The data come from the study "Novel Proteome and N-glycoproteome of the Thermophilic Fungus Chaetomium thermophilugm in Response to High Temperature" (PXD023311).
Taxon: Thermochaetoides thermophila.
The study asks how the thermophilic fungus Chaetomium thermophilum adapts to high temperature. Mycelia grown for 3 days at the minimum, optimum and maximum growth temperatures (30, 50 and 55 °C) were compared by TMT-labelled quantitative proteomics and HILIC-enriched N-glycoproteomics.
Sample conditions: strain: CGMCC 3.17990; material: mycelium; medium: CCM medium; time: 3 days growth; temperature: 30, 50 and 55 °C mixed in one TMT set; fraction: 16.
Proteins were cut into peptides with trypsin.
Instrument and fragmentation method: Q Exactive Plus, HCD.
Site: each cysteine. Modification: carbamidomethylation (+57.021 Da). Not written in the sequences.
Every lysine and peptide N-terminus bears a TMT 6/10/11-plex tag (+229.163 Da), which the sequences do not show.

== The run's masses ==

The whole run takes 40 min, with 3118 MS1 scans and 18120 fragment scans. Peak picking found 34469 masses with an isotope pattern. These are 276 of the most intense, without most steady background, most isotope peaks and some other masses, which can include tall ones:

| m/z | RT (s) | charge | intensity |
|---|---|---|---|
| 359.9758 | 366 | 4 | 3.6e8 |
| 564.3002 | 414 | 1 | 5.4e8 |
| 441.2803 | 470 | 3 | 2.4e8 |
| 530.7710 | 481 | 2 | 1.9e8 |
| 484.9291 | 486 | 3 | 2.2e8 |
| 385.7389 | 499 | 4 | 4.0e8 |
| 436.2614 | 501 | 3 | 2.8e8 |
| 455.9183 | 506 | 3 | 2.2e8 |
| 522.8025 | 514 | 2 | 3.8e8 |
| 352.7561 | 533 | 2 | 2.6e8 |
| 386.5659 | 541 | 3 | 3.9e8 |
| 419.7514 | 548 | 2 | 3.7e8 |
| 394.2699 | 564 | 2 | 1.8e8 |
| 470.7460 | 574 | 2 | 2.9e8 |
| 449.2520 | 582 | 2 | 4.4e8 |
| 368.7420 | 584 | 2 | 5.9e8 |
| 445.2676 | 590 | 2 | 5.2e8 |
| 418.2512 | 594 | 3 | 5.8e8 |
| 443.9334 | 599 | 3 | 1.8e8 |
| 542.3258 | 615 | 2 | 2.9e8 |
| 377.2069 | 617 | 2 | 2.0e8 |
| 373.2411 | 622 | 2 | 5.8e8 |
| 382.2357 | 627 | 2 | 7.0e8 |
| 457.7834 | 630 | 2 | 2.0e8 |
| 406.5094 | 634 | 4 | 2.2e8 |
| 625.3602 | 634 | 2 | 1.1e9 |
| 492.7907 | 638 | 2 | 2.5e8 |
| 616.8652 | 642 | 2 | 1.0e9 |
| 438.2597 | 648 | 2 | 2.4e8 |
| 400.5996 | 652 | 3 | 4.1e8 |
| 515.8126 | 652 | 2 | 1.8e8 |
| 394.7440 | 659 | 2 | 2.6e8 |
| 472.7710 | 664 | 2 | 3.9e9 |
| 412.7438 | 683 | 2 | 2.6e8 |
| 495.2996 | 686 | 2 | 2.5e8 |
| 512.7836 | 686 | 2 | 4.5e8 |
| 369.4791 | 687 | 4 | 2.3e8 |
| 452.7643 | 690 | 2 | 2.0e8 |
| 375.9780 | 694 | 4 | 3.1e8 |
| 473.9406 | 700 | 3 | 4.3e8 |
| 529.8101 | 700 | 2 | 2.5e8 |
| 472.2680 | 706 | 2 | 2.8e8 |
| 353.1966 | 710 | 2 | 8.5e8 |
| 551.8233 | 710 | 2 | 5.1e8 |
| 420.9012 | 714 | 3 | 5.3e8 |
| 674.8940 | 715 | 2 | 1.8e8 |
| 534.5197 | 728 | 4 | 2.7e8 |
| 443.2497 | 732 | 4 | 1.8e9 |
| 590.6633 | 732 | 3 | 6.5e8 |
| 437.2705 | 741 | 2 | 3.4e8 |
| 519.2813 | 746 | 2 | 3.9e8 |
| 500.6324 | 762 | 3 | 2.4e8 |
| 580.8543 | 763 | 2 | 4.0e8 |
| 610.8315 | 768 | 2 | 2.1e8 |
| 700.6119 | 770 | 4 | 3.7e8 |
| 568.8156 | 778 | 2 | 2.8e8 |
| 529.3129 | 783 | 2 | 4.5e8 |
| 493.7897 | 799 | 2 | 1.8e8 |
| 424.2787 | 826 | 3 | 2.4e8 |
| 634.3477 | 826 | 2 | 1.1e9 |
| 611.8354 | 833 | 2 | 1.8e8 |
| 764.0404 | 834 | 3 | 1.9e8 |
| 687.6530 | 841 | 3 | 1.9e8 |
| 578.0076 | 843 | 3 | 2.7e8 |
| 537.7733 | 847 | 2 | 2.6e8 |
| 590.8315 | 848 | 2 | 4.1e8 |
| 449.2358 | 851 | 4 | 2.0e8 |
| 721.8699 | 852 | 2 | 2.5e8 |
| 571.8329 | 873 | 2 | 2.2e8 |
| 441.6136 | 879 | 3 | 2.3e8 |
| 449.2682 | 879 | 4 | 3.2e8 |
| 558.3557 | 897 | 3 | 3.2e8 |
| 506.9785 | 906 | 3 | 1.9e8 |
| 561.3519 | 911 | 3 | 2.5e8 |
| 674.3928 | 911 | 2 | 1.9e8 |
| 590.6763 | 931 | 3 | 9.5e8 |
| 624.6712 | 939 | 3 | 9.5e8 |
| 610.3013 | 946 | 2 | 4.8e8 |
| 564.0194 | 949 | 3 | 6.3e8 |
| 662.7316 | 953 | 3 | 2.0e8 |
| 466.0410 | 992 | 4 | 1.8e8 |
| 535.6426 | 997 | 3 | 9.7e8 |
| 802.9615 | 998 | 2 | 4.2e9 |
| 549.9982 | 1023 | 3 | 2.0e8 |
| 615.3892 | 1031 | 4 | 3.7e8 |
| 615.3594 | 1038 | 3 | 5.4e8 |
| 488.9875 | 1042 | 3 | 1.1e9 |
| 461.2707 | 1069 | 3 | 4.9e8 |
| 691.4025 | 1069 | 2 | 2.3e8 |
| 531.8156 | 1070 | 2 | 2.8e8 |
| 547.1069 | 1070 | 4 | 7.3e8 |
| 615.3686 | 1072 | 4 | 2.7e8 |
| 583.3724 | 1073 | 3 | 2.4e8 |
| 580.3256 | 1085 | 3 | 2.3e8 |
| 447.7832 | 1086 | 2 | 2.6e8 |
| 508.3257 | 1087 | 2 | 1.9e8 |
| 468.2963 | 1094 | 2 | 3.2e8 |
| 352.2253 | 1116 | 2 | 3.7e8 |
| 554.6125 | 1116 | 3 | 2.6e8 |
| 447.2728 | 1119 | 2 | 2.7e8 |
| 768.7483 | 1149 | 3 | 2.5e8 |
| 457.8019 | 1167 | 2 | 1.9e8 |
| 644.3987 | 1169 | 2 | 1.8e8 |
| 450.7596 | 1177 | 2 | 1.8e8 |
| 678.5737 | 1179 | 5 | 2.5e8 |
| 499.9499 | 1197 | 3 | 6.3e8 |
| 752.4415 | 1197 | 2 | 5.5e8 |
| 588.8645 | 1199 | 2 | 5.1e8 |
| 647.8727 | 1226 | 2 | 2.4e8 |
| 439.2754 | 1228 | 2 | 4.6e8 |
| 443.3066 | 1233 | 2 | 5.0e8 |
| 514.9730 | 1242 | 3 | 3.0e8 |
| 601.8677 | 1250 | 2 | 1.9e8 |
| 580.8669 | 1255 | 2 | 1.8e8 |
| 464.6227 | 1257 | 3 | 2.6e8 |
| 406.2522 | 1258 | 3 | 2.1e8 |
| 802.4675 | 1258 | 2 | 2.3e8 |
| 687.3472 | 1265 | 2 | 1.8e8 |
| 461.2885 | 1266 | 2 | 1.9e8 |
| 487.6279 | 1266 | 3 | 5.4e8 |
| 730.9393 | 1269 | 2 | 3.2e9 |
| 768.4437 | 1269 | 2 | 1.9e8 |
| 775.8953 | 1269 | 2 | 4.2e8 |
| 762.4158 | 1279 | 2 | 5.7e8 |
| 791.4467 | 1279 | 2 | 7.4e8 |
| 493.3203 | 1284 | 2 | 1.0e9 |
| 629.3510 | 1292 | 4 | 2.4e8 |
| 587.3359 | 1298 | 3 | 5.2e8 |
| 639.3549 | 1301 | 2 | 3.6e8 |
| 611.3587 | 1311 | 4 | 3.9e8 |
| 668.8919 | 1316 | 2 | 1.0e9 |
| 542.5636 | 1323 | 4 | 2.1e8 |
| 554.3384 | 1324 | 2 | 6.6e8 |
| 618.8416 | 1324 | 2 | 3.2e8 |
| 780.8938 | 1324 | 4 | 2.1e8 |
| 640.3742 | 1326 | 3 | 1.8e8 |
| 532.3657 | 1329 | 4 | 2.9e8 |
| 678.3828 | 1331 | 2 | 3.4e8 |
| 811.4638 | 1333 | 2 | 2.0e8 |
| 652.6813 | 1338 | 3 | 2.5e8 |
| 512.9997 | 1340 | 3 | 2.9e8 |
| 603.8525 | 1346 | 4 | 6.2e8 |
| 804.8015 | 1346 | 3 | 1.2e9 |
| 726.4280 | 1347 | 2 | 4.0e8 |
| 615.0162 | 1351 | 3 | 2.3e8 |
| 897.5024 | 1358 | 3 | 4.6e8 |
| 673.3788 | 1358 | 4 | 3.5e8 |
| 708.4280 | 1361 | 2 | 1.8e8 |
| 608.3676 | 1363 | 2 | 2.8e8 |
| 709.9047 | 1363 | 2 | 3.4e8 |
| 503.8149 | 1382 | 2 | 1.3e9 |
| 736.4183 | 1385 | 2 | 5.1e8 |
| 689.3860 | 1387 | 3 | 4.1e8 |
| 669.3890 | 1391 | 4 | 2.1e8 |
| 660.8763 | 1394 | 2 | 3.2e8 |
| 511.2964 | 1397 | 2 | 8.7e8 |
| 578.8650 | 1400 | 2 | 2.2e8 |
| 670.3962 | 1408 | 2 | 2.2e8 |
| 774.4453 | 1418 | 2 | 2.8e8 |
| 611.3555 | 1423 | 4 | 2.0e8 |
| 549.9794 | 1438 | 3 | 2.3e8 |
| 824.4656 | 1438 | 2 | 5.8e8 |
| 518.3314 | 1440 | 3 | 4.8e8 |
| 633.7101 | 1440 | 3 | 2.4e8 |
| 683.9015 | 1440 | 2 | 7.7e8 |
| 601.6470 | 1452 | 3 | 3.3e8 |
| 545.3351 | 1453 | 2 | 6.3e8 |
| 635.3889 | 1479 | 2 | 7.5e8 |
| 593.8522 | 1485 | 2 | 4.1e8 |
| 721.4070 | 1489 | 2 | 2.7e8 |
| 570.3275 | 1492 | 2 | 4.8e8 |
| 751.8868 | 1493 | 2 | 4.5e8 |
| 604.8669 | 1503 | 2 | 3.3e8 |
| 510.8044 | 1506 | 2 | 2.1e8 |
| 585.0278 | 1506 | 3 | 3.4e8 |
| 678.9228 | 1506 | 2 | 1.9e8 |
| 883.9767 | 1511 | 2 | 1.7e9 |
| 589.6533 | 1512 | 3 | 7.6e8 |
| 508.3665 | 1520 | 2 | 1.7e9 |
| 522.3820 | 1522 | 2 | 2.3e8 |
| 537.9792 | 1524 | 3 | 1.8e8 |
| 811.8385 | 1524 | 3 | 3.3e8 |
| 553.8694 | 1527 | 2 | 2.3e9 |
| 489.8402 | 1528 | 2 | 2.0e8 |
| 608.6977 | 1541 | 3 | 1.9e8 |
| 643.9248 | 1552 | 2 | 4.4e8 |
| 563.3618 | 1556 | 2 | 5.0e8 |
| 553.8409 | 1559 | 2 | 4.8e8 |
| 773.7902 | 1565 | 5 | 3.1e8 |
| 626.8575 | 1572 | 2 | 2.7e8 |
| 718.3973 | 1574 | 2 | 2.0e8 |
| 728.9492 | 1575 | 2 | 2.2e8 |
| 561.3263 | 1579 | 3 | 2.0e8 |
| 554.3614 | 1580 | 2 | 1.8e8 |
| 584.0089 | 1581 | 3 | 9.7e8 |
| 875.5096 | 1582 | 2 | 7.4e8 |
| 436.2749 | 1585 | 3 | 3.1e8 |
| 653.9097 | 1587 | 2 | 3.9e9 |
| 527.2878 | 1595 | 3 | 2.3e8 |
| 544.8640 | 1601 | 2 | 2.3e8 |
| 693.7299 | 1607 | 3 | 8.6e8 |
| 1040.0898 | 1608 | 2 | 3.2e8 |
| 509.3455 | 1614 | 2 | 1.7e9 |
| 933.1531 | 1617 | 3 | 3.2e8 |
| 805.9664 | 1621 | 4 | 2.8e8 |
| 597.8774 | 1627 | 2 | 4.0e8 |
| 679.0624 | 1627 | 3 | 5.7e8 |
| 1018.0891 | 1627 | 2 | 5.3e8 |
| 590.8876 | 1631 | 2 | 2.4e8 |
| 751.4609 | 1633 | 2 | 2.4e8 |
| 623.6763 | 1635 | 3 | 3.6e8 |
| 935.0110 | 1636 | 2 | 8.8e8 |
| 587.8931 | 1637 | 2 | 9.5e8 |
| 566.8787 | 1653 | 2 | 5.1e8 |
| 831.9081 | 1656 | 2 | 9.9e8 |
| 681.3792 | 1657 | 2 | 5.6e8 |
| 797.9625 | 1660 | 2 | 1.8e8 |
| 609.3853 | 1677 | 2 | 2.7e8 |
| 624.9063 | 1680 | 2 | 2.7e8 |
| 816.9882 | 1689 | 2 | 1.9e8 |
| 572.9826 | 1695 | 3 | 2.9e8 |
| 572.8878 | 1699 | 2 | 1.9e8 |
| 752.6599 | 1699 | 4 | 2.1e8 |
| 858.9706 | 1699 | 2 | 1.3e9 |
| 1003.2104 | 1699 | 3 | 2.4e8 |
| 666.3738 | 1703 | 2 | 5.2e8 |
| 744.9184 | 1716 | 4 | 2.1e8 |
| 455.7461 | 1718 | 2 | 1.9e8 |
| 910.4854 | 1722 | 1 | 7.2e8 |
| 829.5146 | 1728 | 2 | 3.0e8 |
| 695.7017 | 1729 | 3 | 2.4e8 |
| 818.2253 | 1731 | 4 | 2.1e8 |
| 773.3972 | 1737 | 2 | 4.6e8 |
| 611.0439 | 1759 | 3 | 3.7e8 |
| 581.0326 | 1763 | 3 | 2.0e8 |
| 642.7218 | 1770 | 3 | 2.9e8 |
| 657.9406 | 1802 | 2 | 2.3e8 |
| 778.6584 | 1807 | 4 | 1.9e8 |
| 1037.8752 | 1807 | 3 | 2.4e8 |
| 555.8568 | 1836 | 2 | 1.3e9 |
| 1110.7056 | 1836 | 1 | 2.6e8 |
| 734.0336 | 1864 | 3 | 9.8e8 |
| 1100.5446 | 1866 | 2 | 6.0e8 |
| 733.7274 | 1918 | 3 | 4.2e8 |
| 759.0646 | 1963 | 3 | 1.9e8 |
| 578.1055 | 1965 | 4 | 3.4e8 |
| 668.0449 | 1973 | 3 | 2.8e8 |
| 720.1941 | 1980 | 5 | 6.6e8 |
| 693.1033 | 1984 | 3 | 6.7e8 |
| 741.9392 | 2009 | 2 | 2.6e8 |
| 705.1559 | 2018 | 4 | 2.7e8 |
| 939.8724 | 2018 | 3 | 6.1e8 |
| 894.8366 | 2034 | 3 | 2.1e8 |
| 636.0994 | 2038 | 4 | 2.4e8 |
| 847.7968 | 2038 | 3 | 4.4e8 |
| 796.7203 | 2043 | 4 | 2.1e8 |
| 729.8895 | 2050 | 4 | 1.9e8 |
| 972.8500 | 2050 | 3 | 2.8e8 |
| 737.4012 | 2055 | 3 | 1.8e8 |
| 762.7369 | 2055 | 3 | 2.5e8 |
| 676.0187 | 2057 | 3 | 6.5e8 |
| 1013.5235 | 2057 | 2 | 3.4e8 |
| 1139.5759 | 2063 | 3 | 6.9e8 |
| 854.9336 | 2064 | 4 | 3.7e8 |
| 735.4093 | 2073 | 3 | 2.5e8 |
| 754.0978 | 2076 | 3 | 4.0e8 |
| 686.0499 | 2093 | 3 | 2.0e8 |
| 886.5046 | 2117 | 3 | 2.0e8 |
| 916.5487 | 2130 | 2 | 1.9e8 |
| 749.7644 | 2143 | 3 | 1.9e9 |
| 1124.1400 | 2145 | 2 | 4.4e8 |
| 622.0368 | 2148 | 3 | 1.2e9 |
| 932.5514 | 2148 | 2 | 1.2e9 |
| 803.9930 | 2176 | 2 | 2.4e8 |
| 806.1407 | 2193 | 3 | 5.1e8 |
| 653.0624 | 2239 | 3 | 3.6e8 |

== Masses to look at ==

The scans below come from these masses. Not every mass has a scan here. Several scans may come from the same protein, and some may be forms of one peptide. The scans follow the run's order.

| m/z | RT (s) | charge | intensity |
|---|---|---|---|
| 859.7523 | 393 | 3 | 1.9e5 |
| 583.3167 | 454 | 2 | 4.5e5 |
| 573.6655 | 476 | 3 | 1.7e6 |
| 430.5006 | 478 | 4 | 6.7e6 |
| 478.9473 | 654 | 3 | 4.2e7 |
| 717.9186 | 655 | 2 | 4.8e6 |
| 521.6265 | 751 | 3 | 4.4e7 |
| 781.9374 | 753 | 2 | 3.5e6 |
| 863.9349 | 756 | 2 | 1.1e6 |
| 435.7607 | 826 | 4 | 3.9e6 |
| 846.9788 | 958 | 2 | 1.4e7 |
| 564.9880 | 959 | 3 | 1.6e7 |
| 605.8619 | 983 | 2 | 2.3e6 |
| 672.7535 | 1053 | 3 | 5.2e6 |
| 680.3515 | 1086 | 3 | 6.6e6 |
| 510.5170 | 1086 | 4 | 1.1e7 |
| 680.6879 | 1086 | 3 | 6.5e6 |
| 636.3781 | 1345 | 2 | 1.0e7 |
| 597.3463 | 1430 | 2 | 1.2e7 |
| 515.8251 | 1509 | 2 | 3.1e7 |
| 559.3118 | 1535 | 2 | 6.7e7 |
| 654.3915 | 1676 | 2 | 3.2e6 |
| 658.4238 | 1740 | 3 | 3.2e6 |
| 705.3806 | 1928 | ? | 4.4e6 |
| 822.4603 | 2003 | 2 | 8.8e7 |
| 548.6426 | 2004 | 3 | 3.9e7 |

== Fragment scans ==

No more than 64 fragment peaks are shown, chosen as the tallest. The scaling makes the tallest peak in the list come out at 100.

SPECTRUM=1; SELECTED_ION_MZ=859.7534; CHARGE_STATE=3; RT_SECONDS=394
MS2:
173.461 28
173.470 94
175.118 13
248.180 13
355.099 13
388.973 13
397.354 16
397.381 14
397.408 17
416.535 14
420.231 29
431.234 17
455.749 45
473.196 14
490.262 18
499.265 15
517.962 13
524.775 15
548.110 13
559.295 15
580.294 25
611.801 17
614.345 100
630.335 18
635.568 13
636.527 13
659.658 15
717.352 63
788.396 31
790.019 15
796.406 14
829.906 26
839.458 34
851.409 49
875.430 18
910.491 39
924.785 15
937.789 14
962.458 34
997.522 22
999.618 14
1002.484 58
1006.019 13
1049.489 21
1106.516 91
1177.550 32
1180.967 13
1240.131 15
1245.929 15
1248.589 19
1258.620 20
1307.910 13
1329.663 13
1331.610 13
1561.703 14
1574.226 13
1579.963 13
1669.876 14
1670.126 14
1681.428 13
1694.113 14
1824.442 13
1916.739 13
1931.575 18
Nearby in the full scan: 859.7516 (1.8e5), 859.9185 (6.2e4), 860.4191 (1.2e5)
What each peak is: 175.118 y1; 431.234 y3; 559.295 y4; 630.335 y5; 788.396 y7; 875.430 y8; 962.458 y9; 1049.489 y10; 1106.516 y11; 1177.550 y12; 1248.589 y13; 614.345 b3; 839.458 b5; 910.491 b6; 997.522 b7; 1258.620 b10; 1329.663 b11
Likeliest peptide: QQQPQASSSSAAAGSSSSAAQQQR, almost certain

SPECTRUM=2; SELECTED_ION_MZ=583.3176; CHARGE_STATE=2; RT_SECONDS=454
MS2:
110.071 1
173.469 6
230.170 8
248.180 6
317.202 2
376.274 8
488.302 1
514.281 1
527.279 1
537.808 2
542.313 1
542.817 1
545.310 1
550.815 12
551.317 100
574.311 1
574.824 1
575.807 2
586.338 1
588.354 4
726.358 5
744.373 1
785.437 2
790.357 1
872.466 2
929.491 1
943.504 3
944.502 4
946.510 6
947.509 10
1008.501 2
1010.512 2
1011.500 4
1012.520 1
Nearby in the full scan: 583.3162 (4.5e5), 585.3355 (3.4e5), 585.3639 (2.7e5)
What each peak is: 376.274 y1; 588.354 y3; 317.202 b1; 790.357 b6; 785.437 y6-CH4SO; 514.281 b4-CH4SO; 726.358 b6-CH4SO; 551.317 prec-CH4SO^2; 574.311 prec-H2O^2; 230.170 intact tag
Likeliest peptide: SGGM[Oxidation]PDK, about even

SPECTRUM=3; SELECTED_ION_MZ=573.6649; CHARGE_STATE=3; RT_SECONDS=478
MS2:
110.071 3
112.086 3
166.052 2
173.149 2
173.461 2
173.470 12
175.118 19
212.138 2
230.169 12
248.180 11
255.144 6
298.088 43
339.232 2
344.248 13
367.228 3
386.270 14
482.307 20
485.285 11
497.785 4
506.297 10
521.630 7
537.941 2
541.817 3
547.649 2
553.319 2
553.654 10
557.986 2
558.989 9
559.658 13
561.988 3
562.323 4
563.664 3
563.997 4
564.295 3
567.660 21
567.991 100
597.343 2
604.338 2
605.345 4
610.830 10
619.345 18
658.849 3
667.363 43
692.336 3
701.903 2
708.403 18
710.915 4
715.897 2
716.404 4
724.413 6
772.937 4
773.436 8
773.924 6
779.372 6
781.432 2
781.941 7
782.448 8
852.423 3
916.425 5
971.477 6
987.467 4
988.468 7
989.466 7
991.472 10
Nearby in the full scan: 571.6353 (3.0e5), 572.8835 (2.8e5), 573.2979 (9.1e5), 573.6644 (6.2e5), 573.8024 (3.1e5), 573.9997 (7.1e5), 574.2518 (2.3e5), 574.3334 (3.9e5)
What each peak is: 175.118 y1; 482.307 y4; 708.403 y6; 667.363 y12^2; 386.270 b1; 506.297 b7^2; 619.345 b9^2; 724.413 b11^2; 772.937 b12^2; 255.144 y2-NH3; 658.849 y12-NH3^2; 497.785 b7-NH3^2; 610.830 b9-NH3^2; 715.897 b11-NH3^2; 567.660 prec-H2O^3; 567.991 prec-NH3^3; 112.086 immonium R-NH3; 230.169 intact tag; 716.404 b11-NH3^2+i
Likeliest peptide: RPPTSSRPEPLPR, highly likely

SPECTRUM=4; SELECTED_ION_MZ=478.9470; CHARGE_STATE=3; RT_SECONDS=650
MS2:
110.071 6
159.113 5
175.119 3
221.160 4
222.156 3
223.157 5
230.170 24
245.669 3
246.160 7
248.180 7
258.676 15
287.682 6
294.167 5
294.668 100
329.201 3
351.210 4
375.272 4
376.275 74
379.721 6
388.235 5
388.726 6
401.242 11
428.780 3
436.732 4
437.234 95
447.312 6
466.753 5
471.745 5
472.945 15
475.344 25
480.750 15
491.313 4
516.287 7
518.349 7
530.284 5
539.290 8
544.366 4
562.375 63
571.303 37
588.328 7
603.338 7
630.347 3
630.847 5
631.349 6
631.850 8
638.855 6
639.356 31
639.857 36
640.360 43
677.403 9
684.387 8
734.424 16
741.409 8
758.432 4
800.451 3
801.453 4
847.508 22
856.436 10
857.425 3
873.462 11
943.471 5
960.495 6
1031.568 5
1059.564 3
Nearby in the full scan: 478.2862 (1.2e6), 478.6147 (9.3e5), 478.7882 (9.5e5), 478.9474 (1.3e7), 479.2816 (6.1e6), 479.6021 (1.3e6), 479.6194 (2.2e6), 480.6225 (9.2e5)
What each peak is: 376.275 y1; 475.344 y2; 562.375 y3; 677.403 y4; 734.424 y5; 847.508 y6; 588.328 b3; 294.668 b3^2; 351.210 b4^2; 758.432 b5; 379.721 b5^2; 873.462 b6; 437.234 b6^2; 960.495 b7; 480.750 b7^2; 1059.564 b8; 530.284 b8^2; 544.366 y3-H2O; 571.303 b3-NH3; 684.387 b4-NH3; 741.409 b5-NH3; 856.436 b6-NH3; 943.471 b7-NH3; 471.745 b7-H2O^2; 1031.568 a8; 472.945 prec-H2O^3; 230.170 intact tag
Likeliest peptide: RSDLGDSVK, almost certain

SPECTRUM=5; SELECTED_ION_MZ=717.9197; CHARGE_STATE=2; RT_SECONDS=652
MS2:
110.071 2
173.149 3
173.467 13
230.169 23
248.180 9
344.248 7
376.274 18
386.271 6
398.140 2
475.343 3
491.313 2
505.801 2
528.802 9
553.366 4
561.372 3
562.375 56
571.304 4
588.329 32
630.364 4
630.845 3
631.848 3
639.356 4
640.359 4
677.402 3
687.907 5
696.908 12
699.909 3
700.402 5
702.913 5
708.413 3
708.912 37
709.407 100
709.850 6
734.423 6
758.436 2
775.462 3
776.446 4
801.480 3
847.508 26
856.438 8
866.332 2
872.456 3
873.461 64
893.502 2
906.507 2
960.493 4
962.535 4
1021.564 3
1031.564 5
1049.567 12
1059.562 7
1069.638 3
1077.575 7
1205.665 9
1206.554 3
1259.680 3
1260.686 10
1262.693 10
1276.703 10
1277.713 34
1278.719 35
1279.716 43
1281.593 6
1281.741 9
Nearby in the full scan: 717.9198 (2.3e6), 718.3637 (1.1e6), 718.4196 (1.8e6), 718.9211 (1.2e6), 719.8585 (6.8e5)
Same neutral mass as scan 4, at another charge and at about the same time. Recurring here: that scan's b7, b8, y1, y2, y3, y4, y5 and y6.
What each peak is: 376.274 y1; 475.343 y2; 562.375 y3; 677.402 y4; 734.423 y5; 847.508 y6; 962.535 y7; 1049.567 y8; 386.271 b1; 588.329 b3; 758.436 b5; 873.461 b6; 960.493 b7; 1059.562 b8; 1031.564 y8-H2O; 571.304 b3-NH3; 856.438 b6-NH3; 708.912 prec-H2O^2; 709.407 prec-NH3^2; 230.169 intact tag
Likeliest peptide: RSDLGDSVK, almost certain

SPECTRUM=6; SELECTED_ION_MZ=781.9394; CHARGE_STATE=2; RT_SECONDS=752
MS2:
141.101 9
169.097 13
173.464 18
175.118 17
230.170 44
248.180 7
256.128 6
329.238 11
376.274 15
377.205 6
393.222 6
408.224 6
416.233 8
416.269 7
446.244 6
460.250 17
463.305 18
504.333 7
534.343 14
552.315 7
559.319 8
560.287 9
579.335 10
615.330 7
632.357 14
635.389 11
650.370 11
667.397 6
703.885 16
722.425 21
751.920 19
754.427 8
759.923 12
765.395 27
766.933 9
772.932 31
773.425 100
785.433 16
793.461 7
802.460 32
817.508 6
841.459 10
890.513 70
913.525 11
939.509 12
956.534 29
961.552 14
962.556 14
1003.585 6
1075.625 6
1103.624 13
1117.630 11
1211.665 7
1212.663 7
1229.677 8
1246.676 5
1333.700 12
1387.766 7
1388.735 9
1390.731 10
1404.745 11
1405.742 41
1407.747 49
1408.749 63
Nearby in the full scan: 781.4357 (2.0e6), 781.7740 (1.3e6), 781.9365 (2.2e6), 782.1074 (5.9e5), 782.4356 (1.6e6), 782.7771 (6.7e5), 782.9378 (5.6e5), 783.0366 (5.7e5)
What each peak is: 175.118 y1; 460.250 y4; 817.508 y5; 1003.585 y6; 1117.630 y7; 559.319 y7^2; 1246.676 y8; 446.244 b2; 560.287 b3; 1103.624 b5; 552.315 b5^2; 615.330 y8-NH3^2; 1075.625 a5; 772.932 prec-H2O^2; 773.425 prec-NH3^2; 230.170 intact tag
Likeliest peptide: SENWKPSTR, almost certain

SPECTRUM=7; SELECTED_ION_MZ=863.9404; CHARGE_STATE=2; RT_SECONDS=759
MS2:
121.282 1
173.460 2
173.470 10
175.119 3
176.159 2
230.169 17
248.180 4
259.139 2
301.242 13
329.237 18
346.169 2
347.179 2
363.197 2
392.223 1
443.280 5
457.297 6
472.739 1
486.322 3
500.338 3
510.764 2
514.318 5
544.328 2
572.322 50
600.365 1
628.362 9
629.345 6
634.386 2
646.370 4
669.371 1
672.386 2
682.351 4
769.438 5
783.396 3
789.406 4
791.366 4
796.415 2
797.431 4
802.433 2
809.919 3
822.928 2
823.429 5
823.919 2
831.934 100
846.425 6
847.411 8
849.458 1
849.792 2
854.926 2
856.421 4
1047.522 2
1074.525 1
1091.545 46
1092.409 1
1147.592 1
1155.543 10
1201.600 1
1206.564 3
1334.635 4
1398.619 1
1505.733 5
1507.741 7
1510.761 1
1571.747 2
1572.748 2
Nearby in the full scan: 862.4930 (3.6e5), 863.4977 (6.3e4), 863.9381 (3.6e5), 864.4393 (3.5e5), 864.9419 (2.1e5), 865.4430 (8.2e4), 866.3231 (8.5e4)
What each peak is: 175.119 y1; 363.197 y3; 682.351 y6; 783.396 y7; 1155.543 y10; 1398.619 y12; 329.237 b1; 457.297 b2; 572.322 b3; 669.371 b4; 797.431 b5; 259.139 y2-NH3; 346.169 y3-NH3; 1091.545 y10-CH4SO; 1206.564 y11-CH4SO; 1334.635 y12-CH4SO; 1201.600 b9-CH4SO; 301.242 a1; 544.328 a3; 769.438 a5; 831.934 prec-CH4SO^2; 854.926 prec-H2O^2; 230.169 intact tag
Likeliest peptide: VQDPQM[Oxidation]TGYVSTR, highly likely

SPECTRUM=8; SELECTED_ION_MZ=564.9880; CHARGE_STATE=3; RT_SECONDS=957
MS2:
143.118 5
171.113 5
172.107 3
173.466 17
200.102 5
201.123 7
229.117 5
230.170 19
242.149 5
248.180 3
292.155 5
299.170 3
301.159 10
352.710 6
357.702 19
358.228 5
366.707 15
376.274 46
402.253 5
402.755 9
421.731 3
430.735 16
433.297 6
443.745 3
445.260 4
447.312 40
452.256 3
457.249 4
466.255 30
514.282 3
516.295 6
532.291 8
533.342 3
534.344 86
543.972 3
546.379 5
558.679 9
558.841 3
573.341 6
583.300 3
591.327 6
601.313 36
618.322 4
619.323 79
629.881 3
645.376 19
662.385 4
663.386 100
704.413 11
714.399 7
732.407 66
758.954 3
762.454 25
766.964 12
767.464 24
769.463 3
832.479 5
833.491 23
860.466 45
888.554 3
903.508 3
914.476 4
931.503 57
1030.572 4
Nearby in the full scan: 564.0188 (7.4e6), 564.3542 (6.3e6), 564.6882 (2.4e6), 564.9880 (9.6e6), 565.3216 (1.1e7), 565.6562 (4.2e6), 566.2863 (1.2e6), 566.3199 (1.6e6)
What each peak is: 376.274 y1; 447.312 y2; 534.344 y3; 663.386 y4; 762.454 y5; 833.491 y6; 358.228 b1; 445.260 b2; 532.291 b3; 619.323 b4; 732.407 b5; 860.466 b6; 931.503 b7; 1030.572 b8; 645.376 y4-H2O; 514.282 b3-H2O; 601.313 b4-H2O; 714.399 b5-H2O; 914.476 b7-NH3; 591.327 a4; 704.413 a5; 903.508 a7; 143.118 int(AV-CO); 171.113 int(AV); 172.107 int(QA-CO); 200.102 int(QA); 201.123 int(SI); 229.117 int(VE); 242.149 int(IQ); 299.170 int(QAV); 230.170 intact tag
Likeliest peptide: QSSSIQAVESAK, almost certain

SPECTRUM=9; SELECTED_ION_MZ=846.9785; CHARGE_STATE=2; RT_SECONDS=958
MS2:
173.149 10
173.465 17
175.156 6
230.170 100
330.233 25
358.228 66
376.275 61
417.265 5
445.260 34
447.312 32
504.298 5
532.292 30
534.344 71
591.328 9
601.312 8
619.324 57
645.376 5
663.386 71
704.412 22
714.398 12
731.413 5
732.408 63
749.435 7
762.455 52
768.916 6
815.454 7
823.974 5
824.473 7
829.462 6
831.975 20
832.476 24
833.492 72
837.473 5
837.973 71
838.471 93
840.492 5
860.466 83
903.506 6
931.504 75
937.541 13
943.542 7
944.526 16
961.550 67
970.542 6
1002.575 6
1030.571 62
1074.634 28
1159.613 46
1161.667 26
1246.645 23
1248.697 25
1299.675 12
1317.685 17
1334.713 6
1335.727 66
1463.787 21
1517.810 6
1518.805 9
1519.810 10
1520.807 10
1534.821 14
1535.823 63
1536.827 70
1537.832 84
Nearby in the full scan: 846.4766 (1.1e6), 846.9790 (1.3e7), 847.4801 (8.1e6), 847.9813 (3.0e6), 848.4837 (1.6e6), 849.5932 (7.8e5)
Same neutral mass as scan 8, at another charge and at about the same time. Shared peaks include scan 8's b7, b8, y1, y2, y3, y4, y5 and y6.
What each peak is: 376.275 y1; 447.312 y2; 534.344 y3; 663.386 y4; 762.455 y5; 833.492 y6; 961.550 y7; 1074.634 y8; 1161.667 y9; 1248.697 y10; 1335.727 y11; 358.228 b1; 445.260 b2; 532.292 b3; 619.324 b4; 732.408 b5; 860.466 b6; 931.504 b7; 1030.571 b8; 1159.613 b9; 1246.645 b10; 1317.685 b11; 645.376 y4-H2O; 943.542 y7-H2O; 944.526 y7-NH3; 601.312 b4-H2O; 714.398 b5-H2O; 1299.675 b11-H2O; 330.233 a1; 417.265 a2; 504.298 a3; 591.328 a4; 704.412 a5; 832.476 a6; 903.506 a7; 1002.575 a8; 837.973 prec-H2O^2; 838.471 prec-NH3^2; 230.170 intact tag
Likeliest peptide: QSSSIQAVESAK, almost certain

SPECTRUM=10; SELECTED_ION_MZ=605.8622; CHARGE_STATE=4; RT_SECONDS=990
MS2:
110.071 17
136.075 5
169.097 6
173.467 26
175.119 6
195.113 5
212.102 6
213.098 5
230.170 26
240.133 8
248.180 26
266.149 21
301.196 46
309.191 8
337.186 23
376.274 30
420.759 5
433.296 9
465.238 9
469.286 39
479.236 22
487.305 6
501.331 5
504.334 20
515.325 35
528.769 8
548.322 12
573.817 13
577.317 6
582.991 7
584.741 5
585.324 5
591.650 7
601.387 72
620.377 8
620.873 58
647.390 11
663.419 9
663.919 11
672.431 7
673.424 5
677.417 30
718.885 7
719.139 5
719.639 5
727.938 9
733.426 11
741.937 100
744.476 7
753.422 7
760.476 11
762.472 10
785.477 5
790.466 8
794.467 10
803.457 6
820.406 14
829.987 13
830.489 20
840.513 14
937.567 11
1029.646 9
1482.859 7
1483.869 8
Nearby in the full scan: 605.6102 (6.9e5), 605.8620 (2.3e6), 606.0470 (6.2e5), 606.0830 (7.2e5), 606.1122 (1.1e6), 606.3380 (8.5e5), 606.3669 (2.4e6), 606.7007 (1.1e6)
What each peak is: 376.274 y1; 504.334 y2; 601.387 y3; 301.196 y3^2; 840.513 y6; 420.759 y6^2; 937.567 y7; 469.286 y7^2; 1029.646 b5; 515.325 b5^2; 620.873 b7^2; 677.417 b8^2; 1482.859 b9; 741.937 b9^2; 790.466 b10^2; 487.305 y2-NH3; 733.426 b9-NH3^2; 829.987 b11-H2O^2; 169.097 int(PA); 195.113 int(PP); 212.102 int(NP); 240.133 int(PAA); 266.149 int(PPA); 337.186 int(PPAA); 230.170 intact tag; 830.489 b11-H2O^2+i; 1483.869 b9+i
Likeliest peptide: LKQSNPNLEPPAAPQK as its M+1 isotope, almost certain

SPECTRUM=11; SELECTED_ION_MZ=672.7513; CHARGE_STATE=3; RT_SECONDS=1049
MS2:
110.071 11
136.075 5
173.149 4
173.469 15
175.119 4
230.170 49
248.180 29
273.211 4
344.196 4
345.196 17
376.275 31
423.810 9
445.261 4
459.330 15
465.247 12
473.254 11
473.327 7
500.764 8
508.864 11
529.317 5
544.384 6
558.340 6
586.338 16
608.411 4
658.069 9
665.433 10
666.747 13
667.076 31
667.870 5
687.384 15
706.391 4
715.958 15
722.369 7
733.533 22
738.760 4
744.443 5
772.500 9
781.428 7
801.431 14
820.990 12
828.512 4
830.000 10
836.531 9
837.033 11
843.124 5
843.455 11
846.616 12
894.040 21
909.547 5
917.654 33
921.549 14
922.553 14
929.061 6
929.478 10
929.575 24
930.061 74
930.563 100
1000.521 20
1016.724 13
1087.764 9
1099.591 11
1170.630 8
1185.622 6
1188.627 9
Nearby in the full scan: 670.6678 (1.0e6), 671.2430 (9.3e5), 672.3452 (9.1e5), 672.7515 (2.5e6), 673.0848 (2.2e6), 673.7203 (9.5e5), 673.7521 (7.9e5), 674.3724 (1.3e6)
What each peak is: 376.275 y1; 733.533 y2; 846.616 y3; 423.810 y3^2; 917.654 y4; 459.330 y4^2; 1016.724 y5; 508.864 y5^2; 1087.764 y6; 544.384 y6^2; 608.411 y7^2; 665.433 y8^2; 715.958 y9^2; 772.500 y10^2; 836.531 y11^2; 345.196 b1; 473.254 b2; 586.338 b3; 687.384 b4; 801.431 b5; 1000.521 b7; 1099.591 b8; 1170.630 b9; 820.990 b11^2; 445.261 a2; 558.340 a3; 666.747 prec-H2O^3; 667.076 prec-NH3^3; 230.170 intact tag; 837.033 y11^2+i
Likeliest peptide: DQLTNQAVAIKK, almost certain

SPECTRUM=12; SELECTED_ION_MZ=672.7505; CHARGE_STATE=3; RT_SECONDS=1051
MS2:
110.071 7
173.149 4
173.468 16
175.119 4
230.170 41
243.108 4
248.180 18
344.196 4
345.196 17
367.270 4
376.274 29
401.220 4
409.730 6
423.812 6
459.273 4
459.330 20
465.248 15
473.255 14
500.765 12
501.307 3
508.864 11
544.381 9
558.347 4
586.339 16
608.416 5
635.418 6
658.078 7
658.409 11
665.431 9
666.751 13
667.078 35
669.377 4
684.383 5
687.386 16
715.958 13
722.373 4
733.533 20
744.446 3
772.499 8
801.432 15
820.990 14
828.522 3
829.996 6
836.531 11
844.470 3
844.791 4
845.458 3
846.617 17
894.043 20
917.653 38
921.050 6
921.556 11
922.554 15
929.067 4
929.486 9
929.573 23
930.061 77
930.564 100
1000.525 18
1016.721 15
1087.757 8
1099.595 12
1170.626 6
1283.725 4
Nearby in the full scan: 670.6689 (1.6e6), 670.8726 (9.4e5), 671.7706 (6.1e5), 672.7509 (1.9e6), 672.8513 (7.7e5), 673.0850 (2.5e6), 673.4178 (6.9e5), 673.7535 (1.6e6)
The same precursor as scan 11 and at about the same time. The peaks in common include that scan's y5^2, y6, y6^2, y7^2, y8^2, y9^2, y10^2 and y11^2.
What each peak is: 376.274 y1; 733.533 y2; 367.270 y2^2; 846.617 y3; 423.812 y3^2; 917.653 y4; 459.330 y4^2; 1016.721 y5; 508.864 y5^2; 1087.757 y6; 544.381 y6^2; 608.416 y7^2; 665.431 y8^2; 715.958 y9^2; 772.499 y10^2; 836.531 y11^2; 345.196 b1; 473.255 b2; 586.339 b3; 687.386 b4; 801.432 b5; 929.486 b6; 1000.525 b7; 1099.595 b8; 1170.626 b9; 820.990 b11^2; 669.377 b4-H2O; 558.347 a3; 666.751 prec-H2O^3; 667.078 prec-NH3^3; 243.108 int(NQ); 230.170 intact tag
Likeliest peptide: DQLTNQAVAIKK, almost certain

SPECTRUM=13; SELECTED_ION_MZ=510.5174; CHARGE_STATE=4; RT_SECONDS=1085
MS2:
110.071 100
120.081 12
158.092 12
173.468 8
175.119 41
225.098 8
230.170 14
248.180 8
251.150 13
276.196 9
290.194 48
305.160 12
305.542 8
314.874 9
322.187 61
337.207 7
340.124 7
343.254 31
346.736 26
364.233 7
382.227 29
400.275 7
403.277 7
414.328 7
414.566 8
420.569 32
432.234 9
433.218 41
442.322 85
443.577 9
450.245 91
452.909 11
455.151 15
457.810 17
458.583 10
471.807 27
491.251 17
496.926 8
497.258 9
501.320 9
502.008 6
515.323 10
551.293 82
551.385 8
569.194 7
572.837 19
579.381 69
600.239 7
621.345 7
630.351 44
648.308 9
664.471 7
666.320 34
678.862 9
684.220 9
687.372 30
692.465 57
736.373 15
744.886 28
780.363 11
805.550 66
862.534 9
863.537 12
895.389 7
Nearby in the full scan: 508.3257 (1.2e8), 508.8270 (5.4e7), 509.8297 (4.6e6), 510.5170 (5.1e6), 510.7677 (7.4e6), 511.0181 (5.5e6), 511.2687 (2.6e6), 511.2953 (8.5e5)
What each peak is: 175.119 y1; 322.187 y2; 450.245 y3; 551.293 y4; 666.320 y5; 780.363 y6; 895.389 y7; 343.254 b1; 442.322 b2; 579.381 b3; 290.194 b3^2; 692.465 b4; 346.736 b4^2; 805.550 b5; 403.277 b5^2; 471.807 b6^2; 314.874 b6^3; 515.323 b7^2; 572.837 b8^2; 382.227 b8^3; 630.351 b9^2; 420.569 b9^3; 687.372 b10^2; 458.583 b10^3; 744.886 b11^2; 496.926 b11^3; 158.092 y1-NH3; 305.160 y2-NH3; 432.234 y3-H2O; 433.218 y3-NH3; 648.308 y5-H2O; 621.345 b9-H2O^2; 678.862 b10-NH3^2; 736.373 b11-NH3^2; 414.328 a2; 551.385 a3; 664.471 a4; 225.098 int(HS); 251.150 int(HL); 340.124 int(HSD); 364.233 int(HLI); 455.151 int(HSDD); 110.071 immonium H; 120.081 immonium F; 230.170 intact tag; 497.258 b11^3+i
Likeliest peptide: LVHLIHSDDNDTQFR, almost certain

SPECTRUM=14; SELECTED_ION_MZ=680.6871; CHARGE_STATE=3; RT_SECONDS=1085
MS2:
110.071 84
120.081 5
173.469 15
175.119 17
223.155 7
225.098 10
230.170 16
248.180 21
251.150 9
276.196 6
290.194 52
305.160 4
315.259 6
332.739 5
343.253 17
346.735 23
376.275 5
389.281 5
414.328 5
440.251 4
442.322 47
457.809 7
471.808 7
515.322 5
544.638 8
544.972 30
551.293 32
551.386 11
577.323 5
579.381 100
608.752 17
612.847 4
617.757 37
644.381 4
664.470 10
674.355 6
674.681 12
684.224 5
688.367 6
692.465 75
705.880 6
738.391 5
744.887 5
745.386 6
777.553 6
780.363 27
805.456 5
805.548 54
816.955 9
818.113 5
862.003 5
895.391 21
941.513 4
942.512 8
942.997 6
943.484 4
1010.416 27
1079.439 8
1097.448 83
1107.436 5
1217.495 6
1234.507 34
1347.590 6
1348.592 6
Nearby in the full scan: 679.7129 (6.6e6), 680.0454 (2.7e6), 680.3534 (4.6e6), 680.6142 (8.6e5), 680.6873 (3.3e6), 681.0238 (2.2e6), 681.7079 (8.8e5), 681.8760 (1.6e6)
What each peak is: 175.119 y1; 551.293 y4; 780.363 y6; 895.391 y7; 1010.416 y8; 1097.448 y9; 1234.507 y10; 617.757 y10^2; 1347.590 y11; 343.253 b1; 442.322 b2; 579.381 b3; 290.194 b3^2; 692.465 b4; 346.735 b4^2; 805.548 b5; 471.808 b6^2; 515.322 b7^2; 744.887 b11^2; 305.160 y2-NH3; 1079.439 y9-H2O; 608.752 y10-H2O^2; 315.259 a1; 414.328 a2; 551.386 a3; 664.470 a4; 777.553 a5; 674.355 prec-H2O^3; 674.681 prec-NH3^3; 223.155 int(HL-CO); 225.098 int(HS); 251.150 int(HL); 110.071 immonium H; 120.081 immonium F; 230.170 intact tag; 745.386 b11^2+i; 1348.592 y11+i
Likeliest peptide: LVHLIHSDDNDTQFR as its M+1 isotope, almost certain

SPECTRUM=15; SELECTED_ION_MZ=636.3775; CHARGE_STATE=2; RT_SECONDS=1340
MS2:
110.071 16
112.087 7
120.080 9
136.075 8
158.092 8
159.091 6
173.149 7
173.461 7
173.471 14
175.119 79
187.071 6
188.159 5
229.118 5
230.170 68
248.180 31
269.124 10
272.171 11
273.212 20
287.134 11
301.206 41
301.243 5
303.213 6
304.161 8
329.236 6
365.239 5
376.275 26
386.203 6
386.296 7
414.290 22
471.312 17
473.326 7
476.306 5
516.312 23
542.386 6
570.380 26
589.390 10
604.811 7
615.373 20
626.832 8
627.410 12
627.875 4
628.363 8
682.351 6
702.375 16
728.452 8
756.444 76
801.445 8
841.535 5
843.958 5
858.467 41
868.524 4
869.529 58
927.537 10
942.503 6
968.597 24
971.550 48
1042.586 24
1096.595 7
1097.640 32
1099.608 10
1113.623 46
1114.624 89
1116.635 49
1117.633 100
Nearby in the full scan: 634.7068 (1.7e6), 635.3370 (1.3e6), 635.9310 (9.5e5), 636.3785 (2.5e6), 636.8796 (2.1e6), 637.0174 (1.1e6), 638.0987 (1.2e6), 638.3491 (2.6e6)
What each peak is: 175.119 y1; 304.161 y2; 516.312 y4; 702.375 y6; 801.445 y7; 858.467 y8; 971.550 y9; 301.206 b1; 414.290 b2; 471.312 b3; 570.380 b4; 756.444 b6; 869.529 b7; 968.597 b8; 1097.640 b9; 158.092 y1-NH3; 287.134 y2-NH3; 386.203 y3-NH3; 273.212 a1; 386.296 a2; 542.386 a4; 728.452 a6; 841.535 a7; 187.071 int(GE); 229.118 int(VE); 112.087 immonium R-NH3; 230.170 intact tag
Likeliest peptide: ALGVGELVER, almost certain

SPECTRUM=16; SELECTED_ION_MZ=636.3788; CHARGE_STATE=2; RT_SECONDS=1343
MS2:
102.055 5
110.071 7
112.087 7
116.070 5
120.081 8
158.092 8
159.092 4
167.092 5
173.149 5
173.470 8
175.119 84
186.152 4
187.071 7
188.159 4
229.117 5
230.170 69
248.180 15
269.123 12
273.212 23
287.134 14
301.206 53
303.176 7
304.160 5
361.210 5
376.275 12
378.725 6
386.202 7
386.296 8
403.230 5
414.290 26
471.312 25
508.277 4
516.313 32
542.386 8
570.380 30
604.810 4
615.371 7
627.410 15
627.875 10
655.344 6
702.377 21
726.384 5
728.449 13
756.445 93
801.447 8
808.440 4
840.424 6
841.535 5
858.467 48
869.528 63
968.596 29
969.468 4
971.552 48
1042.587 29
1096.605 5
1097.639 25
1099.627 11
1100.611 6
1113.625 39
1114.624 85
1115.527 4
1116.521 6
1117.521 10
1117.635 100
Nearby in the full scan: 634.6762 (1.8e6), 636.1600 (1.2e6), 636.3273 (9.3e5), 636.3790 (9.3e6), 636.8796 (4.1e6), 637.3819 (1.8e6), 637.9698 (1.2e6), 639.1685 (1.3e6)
Same precursor as scan 15 and at about the same time. Shared peaks include scan 15's b9, y1, y2, y4, y6, y7, y8 and y9.
What each peak is: 175.119 y1; 304.160 y2; 403.230 y3; 516.313 y4; 702.377 y6; 801.447 y7; 858.467 y8; 971.552 y9; 301.206 b1; 414.290 b2; 471.312 b3; 570.380 b4; 756.445 b6; 869.528 b7; 968.596 b8; 1097.639 b9; 158.092 y1-NH3; 287.134 y2-NH3; 386.202 y3-NH3; 273.212 a1; 386.296 a2; 542.386 a4; 728.449 a6; 841.535 a7; 187.071 int(GE); 229.117 int(VE); 102.055 immonium E; 112.087 immonium R-NH3; 230.170 intact tag
Likeliest peptide: ALGVGELVER, almost certain

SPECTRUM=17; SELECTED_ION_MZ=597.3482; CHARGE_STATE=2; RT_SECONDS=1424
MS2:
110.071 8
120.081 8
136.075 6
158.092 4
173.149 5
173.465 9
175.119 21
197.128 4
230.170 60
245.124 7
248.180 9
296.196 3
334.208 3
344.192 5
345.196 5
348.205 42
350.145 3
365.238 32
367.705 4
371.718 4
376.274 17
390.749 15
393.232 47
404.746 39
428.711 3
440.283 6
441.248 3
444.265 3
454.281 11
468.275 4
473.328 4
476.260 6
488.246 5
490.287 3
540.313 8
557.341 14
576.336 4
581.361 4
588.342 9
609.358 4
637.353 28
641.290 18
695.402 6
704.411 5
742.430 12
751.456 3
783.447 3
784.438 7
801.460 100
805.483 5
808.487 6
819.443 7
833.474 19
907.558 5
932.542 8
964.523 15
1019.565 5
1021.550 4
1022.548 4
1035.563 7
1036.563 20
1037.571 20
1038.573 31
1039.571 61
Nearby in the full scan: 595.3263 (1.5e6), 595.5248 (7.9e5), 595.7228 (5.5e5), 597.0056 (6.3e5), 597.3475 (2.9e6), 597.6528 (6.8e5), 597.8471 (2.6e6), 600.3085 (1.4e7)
What each peak is: 175.119 y1; 557.341 y5; 704.411 y6; 801.460 y7; 393.232 b1; 490.287 b2; 637.353 b3; 833.474 b5; 932.542 b6; 1019.565 b7; 158.092 y1-NH3; 245.124 y2-NH3; 344.192 y3-NH3; 540.313 y5-NH3; 783.447 y7-H2O; 784.438 y7-NH3; 365.238 a1; 609.358 a3; 805.483 a5; 588.342 prec-H2O^2; 197.128 int(PV); 296.196 int(PVV); 441.248 int(PFPV); 120.081 immonium F; 136.075 immonium Y; 230.170 intact tag
Likeliest peptide: YPFPVVSR, almost certain

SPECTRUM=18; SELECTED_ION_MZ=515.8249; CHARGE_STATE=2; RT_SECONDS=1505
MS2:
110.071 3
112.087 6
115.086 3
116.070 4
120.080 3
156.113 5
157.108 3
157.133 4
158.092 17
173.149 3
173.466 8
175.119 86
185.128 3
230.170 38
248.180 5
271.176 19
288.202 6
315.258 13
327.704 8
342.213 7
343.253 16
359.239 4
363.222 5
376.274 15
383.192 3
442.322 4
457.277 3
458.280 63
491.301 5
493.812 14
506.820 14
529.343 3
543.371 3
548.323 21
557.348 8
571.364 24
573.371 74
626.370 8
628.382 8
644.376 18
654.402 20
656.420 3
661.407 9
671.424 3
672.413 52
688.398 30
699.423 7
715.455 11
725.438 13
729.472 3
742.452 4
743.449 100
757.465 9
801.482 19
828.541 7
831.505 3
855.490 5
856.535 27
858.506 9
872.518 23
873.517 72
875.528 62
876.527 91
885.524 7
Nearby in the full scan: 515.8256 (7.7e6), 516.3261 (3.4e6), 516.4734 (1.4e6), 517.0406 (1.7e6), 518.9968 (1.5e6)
What each peak is: 175.119 y1; 288.202 y2; 359.239 y3; 573.371 y5; 688.398 y6; 343.253 b1; 458.280 b2; 571.364 b3; 672.413 b4; 743.449 b5; 856.535 b6; 157.108 y1-H2O; 158.092 y1-NH3; 271.176 y2-NH3; 342.213 y3-NH3; 654.402 b4-H2O; 725.438 b5-H2O; 315.258 a1; 543.371 a3; 715.455 a5; 828.541 a6; 506.820 prec-H2O^2; 157.133 int(AL-CO); 185.128 int(AL); 112.087 immonium R-NH3; 230.170 intact tag
Likeliest peptide: LDLTALR, almost certain

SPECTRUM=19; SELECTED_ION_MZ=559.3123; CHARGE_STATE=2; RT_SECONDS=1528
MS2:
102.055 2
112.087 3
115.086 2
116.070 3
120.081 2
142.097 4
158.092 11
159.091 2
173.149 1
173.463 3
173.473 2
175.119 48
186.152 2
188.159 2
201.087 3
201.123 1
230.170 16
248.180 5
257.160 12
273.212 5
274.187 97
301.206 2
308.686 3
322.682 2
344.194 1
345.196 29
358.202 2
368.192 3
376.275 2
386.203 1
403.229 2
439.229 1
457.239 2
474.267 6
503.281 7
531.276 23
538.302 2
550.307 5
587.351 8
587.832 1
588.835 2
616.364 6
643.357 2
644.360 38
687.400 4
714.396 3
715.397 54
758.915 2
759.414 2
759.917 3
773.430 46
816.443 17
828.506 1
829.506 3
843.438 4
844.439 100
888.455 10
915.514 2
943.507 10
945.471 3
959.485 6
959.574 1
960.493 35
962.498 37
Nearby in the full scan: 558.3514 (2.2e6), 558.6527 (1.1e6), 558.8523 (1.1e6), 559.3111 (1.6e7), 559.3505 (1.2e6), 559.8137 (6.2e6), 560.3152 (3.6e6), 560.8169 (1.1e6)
What each peak is: 175.119 y1; 274.187 y2; 403.229 y3; 474.267 y4; 587.351 y5; 773.430 y6; 345.196 b1; 531.276 b2; 644.360 b3; 715.397 b4; 844.439 b5; 943.507 b6; 158.092 y1-NH3; 257.160 y2-NH3; 386.203 y3-NH3; 457.239 y4-NH3; 503.281 a2; 616.364 a3; 687.400 a4; 816.443 a5; 915.514 a6; 550.307 prec-H2O^2; 201.087 int(AE); 102.055 immonium E; 112.087 immonium R-NH3; 159.091 immonium W; 230.170 intact tag
Likeliest peptide: DWLAEVR, almost certain

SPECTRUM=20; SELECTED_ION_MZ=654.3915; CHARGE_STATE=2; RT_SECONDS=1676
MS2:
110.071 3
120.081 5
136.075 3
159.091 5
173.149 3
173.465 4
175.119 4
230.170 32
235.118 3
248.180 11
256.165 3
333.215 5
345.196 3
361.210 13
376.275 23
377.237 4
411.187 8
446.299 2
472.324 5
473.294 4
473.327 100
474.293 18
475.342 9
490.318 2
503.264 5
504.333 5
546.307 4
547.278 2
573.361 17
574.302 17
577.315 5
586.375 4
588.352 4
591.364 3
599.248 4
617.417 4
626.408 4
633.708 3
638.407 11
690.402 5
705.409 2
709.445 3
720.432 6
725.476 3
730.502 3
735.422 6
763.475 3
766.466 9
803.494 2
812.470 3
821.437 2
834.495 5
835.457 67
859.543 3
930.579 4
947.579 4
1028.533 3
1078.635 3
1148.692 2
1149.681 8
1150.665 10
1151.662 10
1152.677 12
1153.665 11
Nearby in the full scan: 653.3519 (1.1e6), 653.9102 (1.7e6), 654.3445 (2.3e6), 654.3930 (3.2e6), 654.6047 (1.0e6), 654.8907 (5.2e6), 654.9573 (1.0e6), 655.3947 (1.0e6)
What each peak is: 376.275 y1; 473.327 y2; 588.352 y3; 735.422 y4; 834.495 y5; 947.579 y6; 361.210 b1; 474.293 b2; 573.361 b3; 720.432 b4; 835.457 b5; 333.215 a1; 446.299 a2; 120.081 immonium F; 230.170 intact tag
Likeliest peptide: MLVFDPK, almost certain
Further peaks fit a co-eluting peptide: FAELIQK, 2+, precursor 653.91. Ions: 504.333 y2; 577.315 b3; 617.417 y3; 690.402 b4; 730.502 y4; 859.543 y5; 930.579 y6

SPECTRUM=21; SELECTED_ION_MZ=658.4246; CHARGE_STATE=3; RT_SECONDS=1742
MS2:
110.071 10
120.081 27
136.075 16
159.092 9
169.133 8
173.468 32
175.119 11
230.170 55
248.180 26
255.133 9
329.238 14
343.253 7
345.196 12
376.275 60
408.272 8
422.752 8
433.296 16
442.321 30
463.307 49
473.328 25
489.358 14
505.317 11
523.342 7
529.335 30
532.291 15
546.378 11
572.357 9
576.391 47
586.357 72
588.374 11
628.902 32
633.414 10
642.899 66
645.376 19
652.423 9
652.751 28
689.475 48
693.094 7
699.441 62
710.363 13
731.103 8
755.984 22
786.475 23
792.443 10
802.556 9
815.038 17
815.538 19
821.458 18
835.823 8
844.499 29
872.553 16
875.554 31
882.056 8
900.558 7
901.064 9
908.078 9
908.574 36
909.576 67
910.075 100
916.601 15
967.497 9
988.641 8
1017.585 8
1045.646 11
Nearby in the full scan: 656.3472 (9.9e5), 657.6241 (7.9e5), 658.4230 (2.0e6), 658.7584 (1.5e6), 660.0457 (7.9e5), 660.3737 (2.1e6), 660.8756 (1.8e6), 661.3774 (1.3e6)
What each peak is: 376.275 y1; 463.307 y2; 576.391 y3; 689.475 y4; 802.556 y5; 916.601 y6; 1045.646 y7; 815.038 y10^2; 345.196 b1; 815.538 b3; 408.272 b3^2; 529.335 b5^2; 586.357 b6^2; 642.899 b7^2; 699.441 b8^2; 755.984 b9^2; 652.423 prec-H2O^3; 652.751 prec-NH3^3; 230.170 intact tag
Likeliest peptide: DLKIENILISK, almost certain
Further peaks fit a co-eluting peptide: SSQLFNTGTVSWVYR, 3+, precursor 658.68. Ions: 175.119 y1; 532.291 b3; 645.376 b4; 710.363 y5; 792.443 b5; 967.497 y8

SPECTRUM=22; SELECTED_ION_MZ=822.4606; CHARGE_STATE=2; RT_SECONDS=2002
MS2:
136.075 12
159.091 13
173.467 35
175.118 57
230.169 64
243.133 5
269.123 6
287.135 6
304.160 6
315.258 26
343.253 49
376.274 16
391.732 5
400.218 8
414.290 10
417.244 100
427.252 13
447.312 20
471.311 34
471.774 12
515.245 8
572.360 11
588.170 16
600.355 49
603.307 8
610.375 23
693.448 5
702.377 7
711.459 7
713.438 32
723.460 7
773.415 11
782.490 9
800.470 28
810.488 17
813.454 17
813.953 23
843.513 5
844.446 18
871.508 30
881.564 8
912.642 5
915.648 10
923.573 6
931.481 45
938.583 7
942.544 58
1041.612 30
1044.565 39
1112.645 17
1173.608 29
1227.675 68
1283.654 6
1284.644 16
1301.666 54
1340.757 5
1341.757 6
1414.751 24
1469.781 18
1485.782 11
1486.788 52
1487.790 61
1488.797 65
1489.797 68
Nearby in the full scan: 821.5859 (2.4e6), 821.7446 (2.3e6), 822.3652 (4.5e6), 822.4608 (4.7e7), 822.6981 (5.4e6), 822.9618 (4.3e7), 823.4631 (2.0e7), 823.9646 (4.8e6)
What each peak is: 175.118 y1; 304.160 y2; 417.244 y3; 603.307 y5; 702.377 y6; 773.415 y7; 844.446 y8; 931.481 y9; 1044.565 y10; 1173.608 y11; 1301.666 y12; 343.253 b1; 471.311 b2; 600.355 b3; 713.438 b4; 800.470 b5; 871.508 b6; 942.544 b7; 1041.612 b8; 1112.645 b9; 1227.675 b10; 1340.757 b11; 287.135 y2-NH3; 400.218 y3-NH3; 515.245 y4-NH3; 1283.654 y12-H2O; 1284.644 y12-NH3; 315.258 a1; 572.360 a3; 843.513 a6; 813.454 prec-H2O^2; 813.953 prec-NH3^2; 243.133 int(EL); 230.169 intact tag; 1341.757 b11+i
Likeliest peptide: LQELSAAVADLER, almost certain

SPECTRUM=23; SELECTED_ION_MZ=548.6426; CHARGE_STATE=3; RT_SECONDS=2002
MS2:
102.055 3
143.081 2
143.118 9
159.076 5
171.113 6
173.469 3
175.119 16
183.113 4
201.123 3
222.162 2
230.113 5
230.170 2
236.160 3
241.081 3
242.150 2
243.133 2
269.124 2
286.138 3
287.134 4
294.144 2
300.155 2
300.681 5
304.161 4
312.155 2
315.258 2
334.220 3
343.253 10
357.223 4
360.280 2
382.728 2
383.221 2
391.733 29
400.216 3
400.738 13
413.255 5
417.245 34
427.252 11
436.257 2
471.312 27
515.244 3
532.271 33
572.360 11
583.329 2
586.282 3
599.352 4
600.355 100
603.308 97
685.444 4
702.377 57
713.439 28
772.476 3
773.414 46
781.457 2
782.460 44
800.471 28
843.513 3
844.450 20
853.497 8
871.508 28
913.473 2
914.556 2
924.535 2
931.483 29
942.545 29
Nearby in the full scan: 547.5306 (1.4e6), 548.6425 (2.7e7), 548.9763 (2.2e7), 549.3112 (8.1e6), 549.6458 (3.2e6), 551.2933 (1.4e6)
Same neutral mass as scan 22, in a different charge state and at about the same time. Recurring here: that scan's y1, y2, y3, y5, y6, y7, y8 and y9.
What each peak is: 175.119 y1; 304.161 y2; 417.245 y3; 532.271 y4; 603.308 y5; 702.377 y6; 773.414 y7; 844.450 y8; 931.483 y9; 343.253 b1; 471.312 b2; 600.355 b3; 713.439 b4; 800.471 b5; 871.508 b6; 942.545 b7; 287.134 y2-NH3; 400.216 y3-NH3; 515.244 y4-NH3; 586.282 y5-NH3; 913.473 y9-H2O; 583.329 b3-NH3; 782.460 b5-H2O; 853.497 b6-H2O; 924.535 b7-H2O; 315.258 a1; 572.360 a3; 685.444 a4; 772.476 a5; 843.513 a6; 143.081 int(AA); 143.118 int(AV-CO); 159.076 int(SA); 171.113 int(AV); 183.113 int(LS-H2O); 201.123 int(LS); 230.113 int(SAA); 242.150 int(AAV); 243.133 int(EL); 286.138 int(VAD); 300.155 int(ADL); 102.055 immonium E; 230.170 intact tag
Likeliest peptide: LQELSAAVADLER, almost certain

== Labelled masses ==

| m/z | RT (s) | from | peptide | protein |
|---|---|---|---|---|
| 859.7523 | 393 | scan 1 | QQQPQASSSSAAAGSSSSAAQQQR | Class E vacuolar protein-sorting machinery protein HSE1 (G0SAH4) |
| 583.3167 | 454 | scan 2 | SGGM[Oxidation]PDK (only a guess) | guanosine-diphosphatase (G0SGE3), if the peptide is right |
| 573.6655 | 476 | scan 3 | RPPTSSRPEPLPR | non-specific serine/threonine protein kinase (G0SA62) |
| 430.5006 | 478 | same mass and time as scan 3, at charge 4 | RPPTSSRPEPLPR | non-specific serine/threonine protein kinase (G0SA62) |
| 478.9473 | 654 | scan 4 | RSDLGDSVK | MICOS complex subunit MIC60 (G0SHY5) |
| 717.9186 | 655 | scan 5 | RSDLGDSVK | MICOS complex subunit MIC60 (G0SHY5) |
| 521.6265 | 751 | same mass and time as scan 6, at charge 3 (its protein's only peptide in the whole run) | SENWKPSTR | Histone transcription regulator 3 homolog (G0S723) (rests on one peptide) |
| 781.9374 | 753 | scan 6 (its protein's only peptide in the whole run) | SENWKPSTR | Histone transcription regulator 3 homolog (G0S723) (rests on one peptide) |
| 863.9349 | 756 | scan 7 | VQDPQM[Oxidation]TGYVSTR | Mitogen-activated protein kinase (G0S3W4) |
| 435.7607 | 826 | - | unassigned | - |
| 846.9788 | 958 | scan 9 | QSSSIQAVESAK | MICOS complex subunit MIC60 (G0SHY5) |
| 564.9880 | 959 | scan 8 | QSSSIQAVESAK | MICOS complex subunit MIC60 (G0SHY5) |
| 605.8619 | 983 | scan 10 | LKQSNPNLEPPAAPQK as its M+1 isotope | Class E vacuolar protein-sorting machinery protein HSE1 (G0SAH4) |
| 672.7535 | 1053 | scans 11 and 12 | DQLTNQAVAIKK | Mitogen-activated protein kinase (G0S3W4) |
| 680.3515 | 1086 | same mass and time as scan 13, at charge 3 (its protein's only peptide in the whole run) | LVHLIHSDDNDTQFR | Vacuolar protein sorting-associated protein 35 (G0S709) (rests on one peptide) |
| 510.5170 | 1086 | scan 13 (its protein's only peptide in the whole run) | LVHLIHSDDNDTQFR | Vacuolar protein sorting-associated protein 35 (G0S709) (rests on one peptide) |
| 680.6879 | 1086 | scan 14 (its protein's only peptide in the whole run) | LVHLIHSDDNDTQFR as its M+1 isotope | Vacuolar protein sorting-associated protein 35 (G0S709) (rests on one peptide) |
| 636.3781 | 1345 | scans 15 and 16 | ALGVGELVER | N-acetyltransferase domain-containing protein (G0SEE8) |
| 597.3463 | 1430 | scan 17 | YPFPVVSR | guanosine-diphosphatase (G0SGE3) |
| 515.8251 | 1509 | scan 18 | LDLTALR | N-acetyltransferase domain-containing protein (G0SEE8) |
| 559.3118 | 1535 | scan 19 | DWLAEVR | MICOS complex subunit MIC60 (G0SHY5) |
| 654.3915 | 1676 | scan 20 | MLVFDPK | Mitogen-activated protein kinase (G0S3W4) |
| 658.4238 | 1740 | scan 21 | DLKIENILISK | non-specific serine/threonine protein kinase (G0SA62) |
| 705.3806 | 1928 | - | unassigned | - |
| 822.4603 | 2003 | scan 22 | LQELSAAVADLER | MICOS complex subunit MIC60 (G0SHY5) |
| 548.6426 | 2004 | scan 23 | LQELSAAVADLER | MICOS complex subunit MIC60 (G0SHY5) |

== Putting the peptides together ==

- Scans 1 and 10: 2 peptides of Class E vacuolar protein-sorting machinery protein HSE1 (CTHT_0042300, G0SAH4, Chaetomium thermophilum). These scans cover residues 138-153 and 186-209 of its 696 residues.
- Scans 3 and 21: 2 peptides of non-specific serine/threonine protein kinase (CTHT_0041130, G0SA62, Chaetomium thermophilum). These scans cover residues 26-38 and 249-259 of its 853 residues.
- Scans 4, 5, 8, 9, 19, 22 and 23: 4 peptides of MICOS complex subunit MIC60 (CTHT_0073820, G0SHY5, Chaetomium thermophilum). These scans cover residues 177-185, 206-217, 480-492 and 661-667 of its 693 residues.
- Scans 7, 11, 12 and 20: 3 peptides of Mitogen-activated protein kinase (CTHT_0039110, G0S3W4, Chaetomium thermophilum). These scans cover residues 39-50, 165-177 and 279-285 of its 364 residues.
- Scans 15, 16 and 18: 2 peptides of N-acetyltransferase domain-containing protein (CTHT_0063490, G0SEE8, Chaetomium thermophilum). These scans cover residues 159-165 and 228-237 of its 243 residues.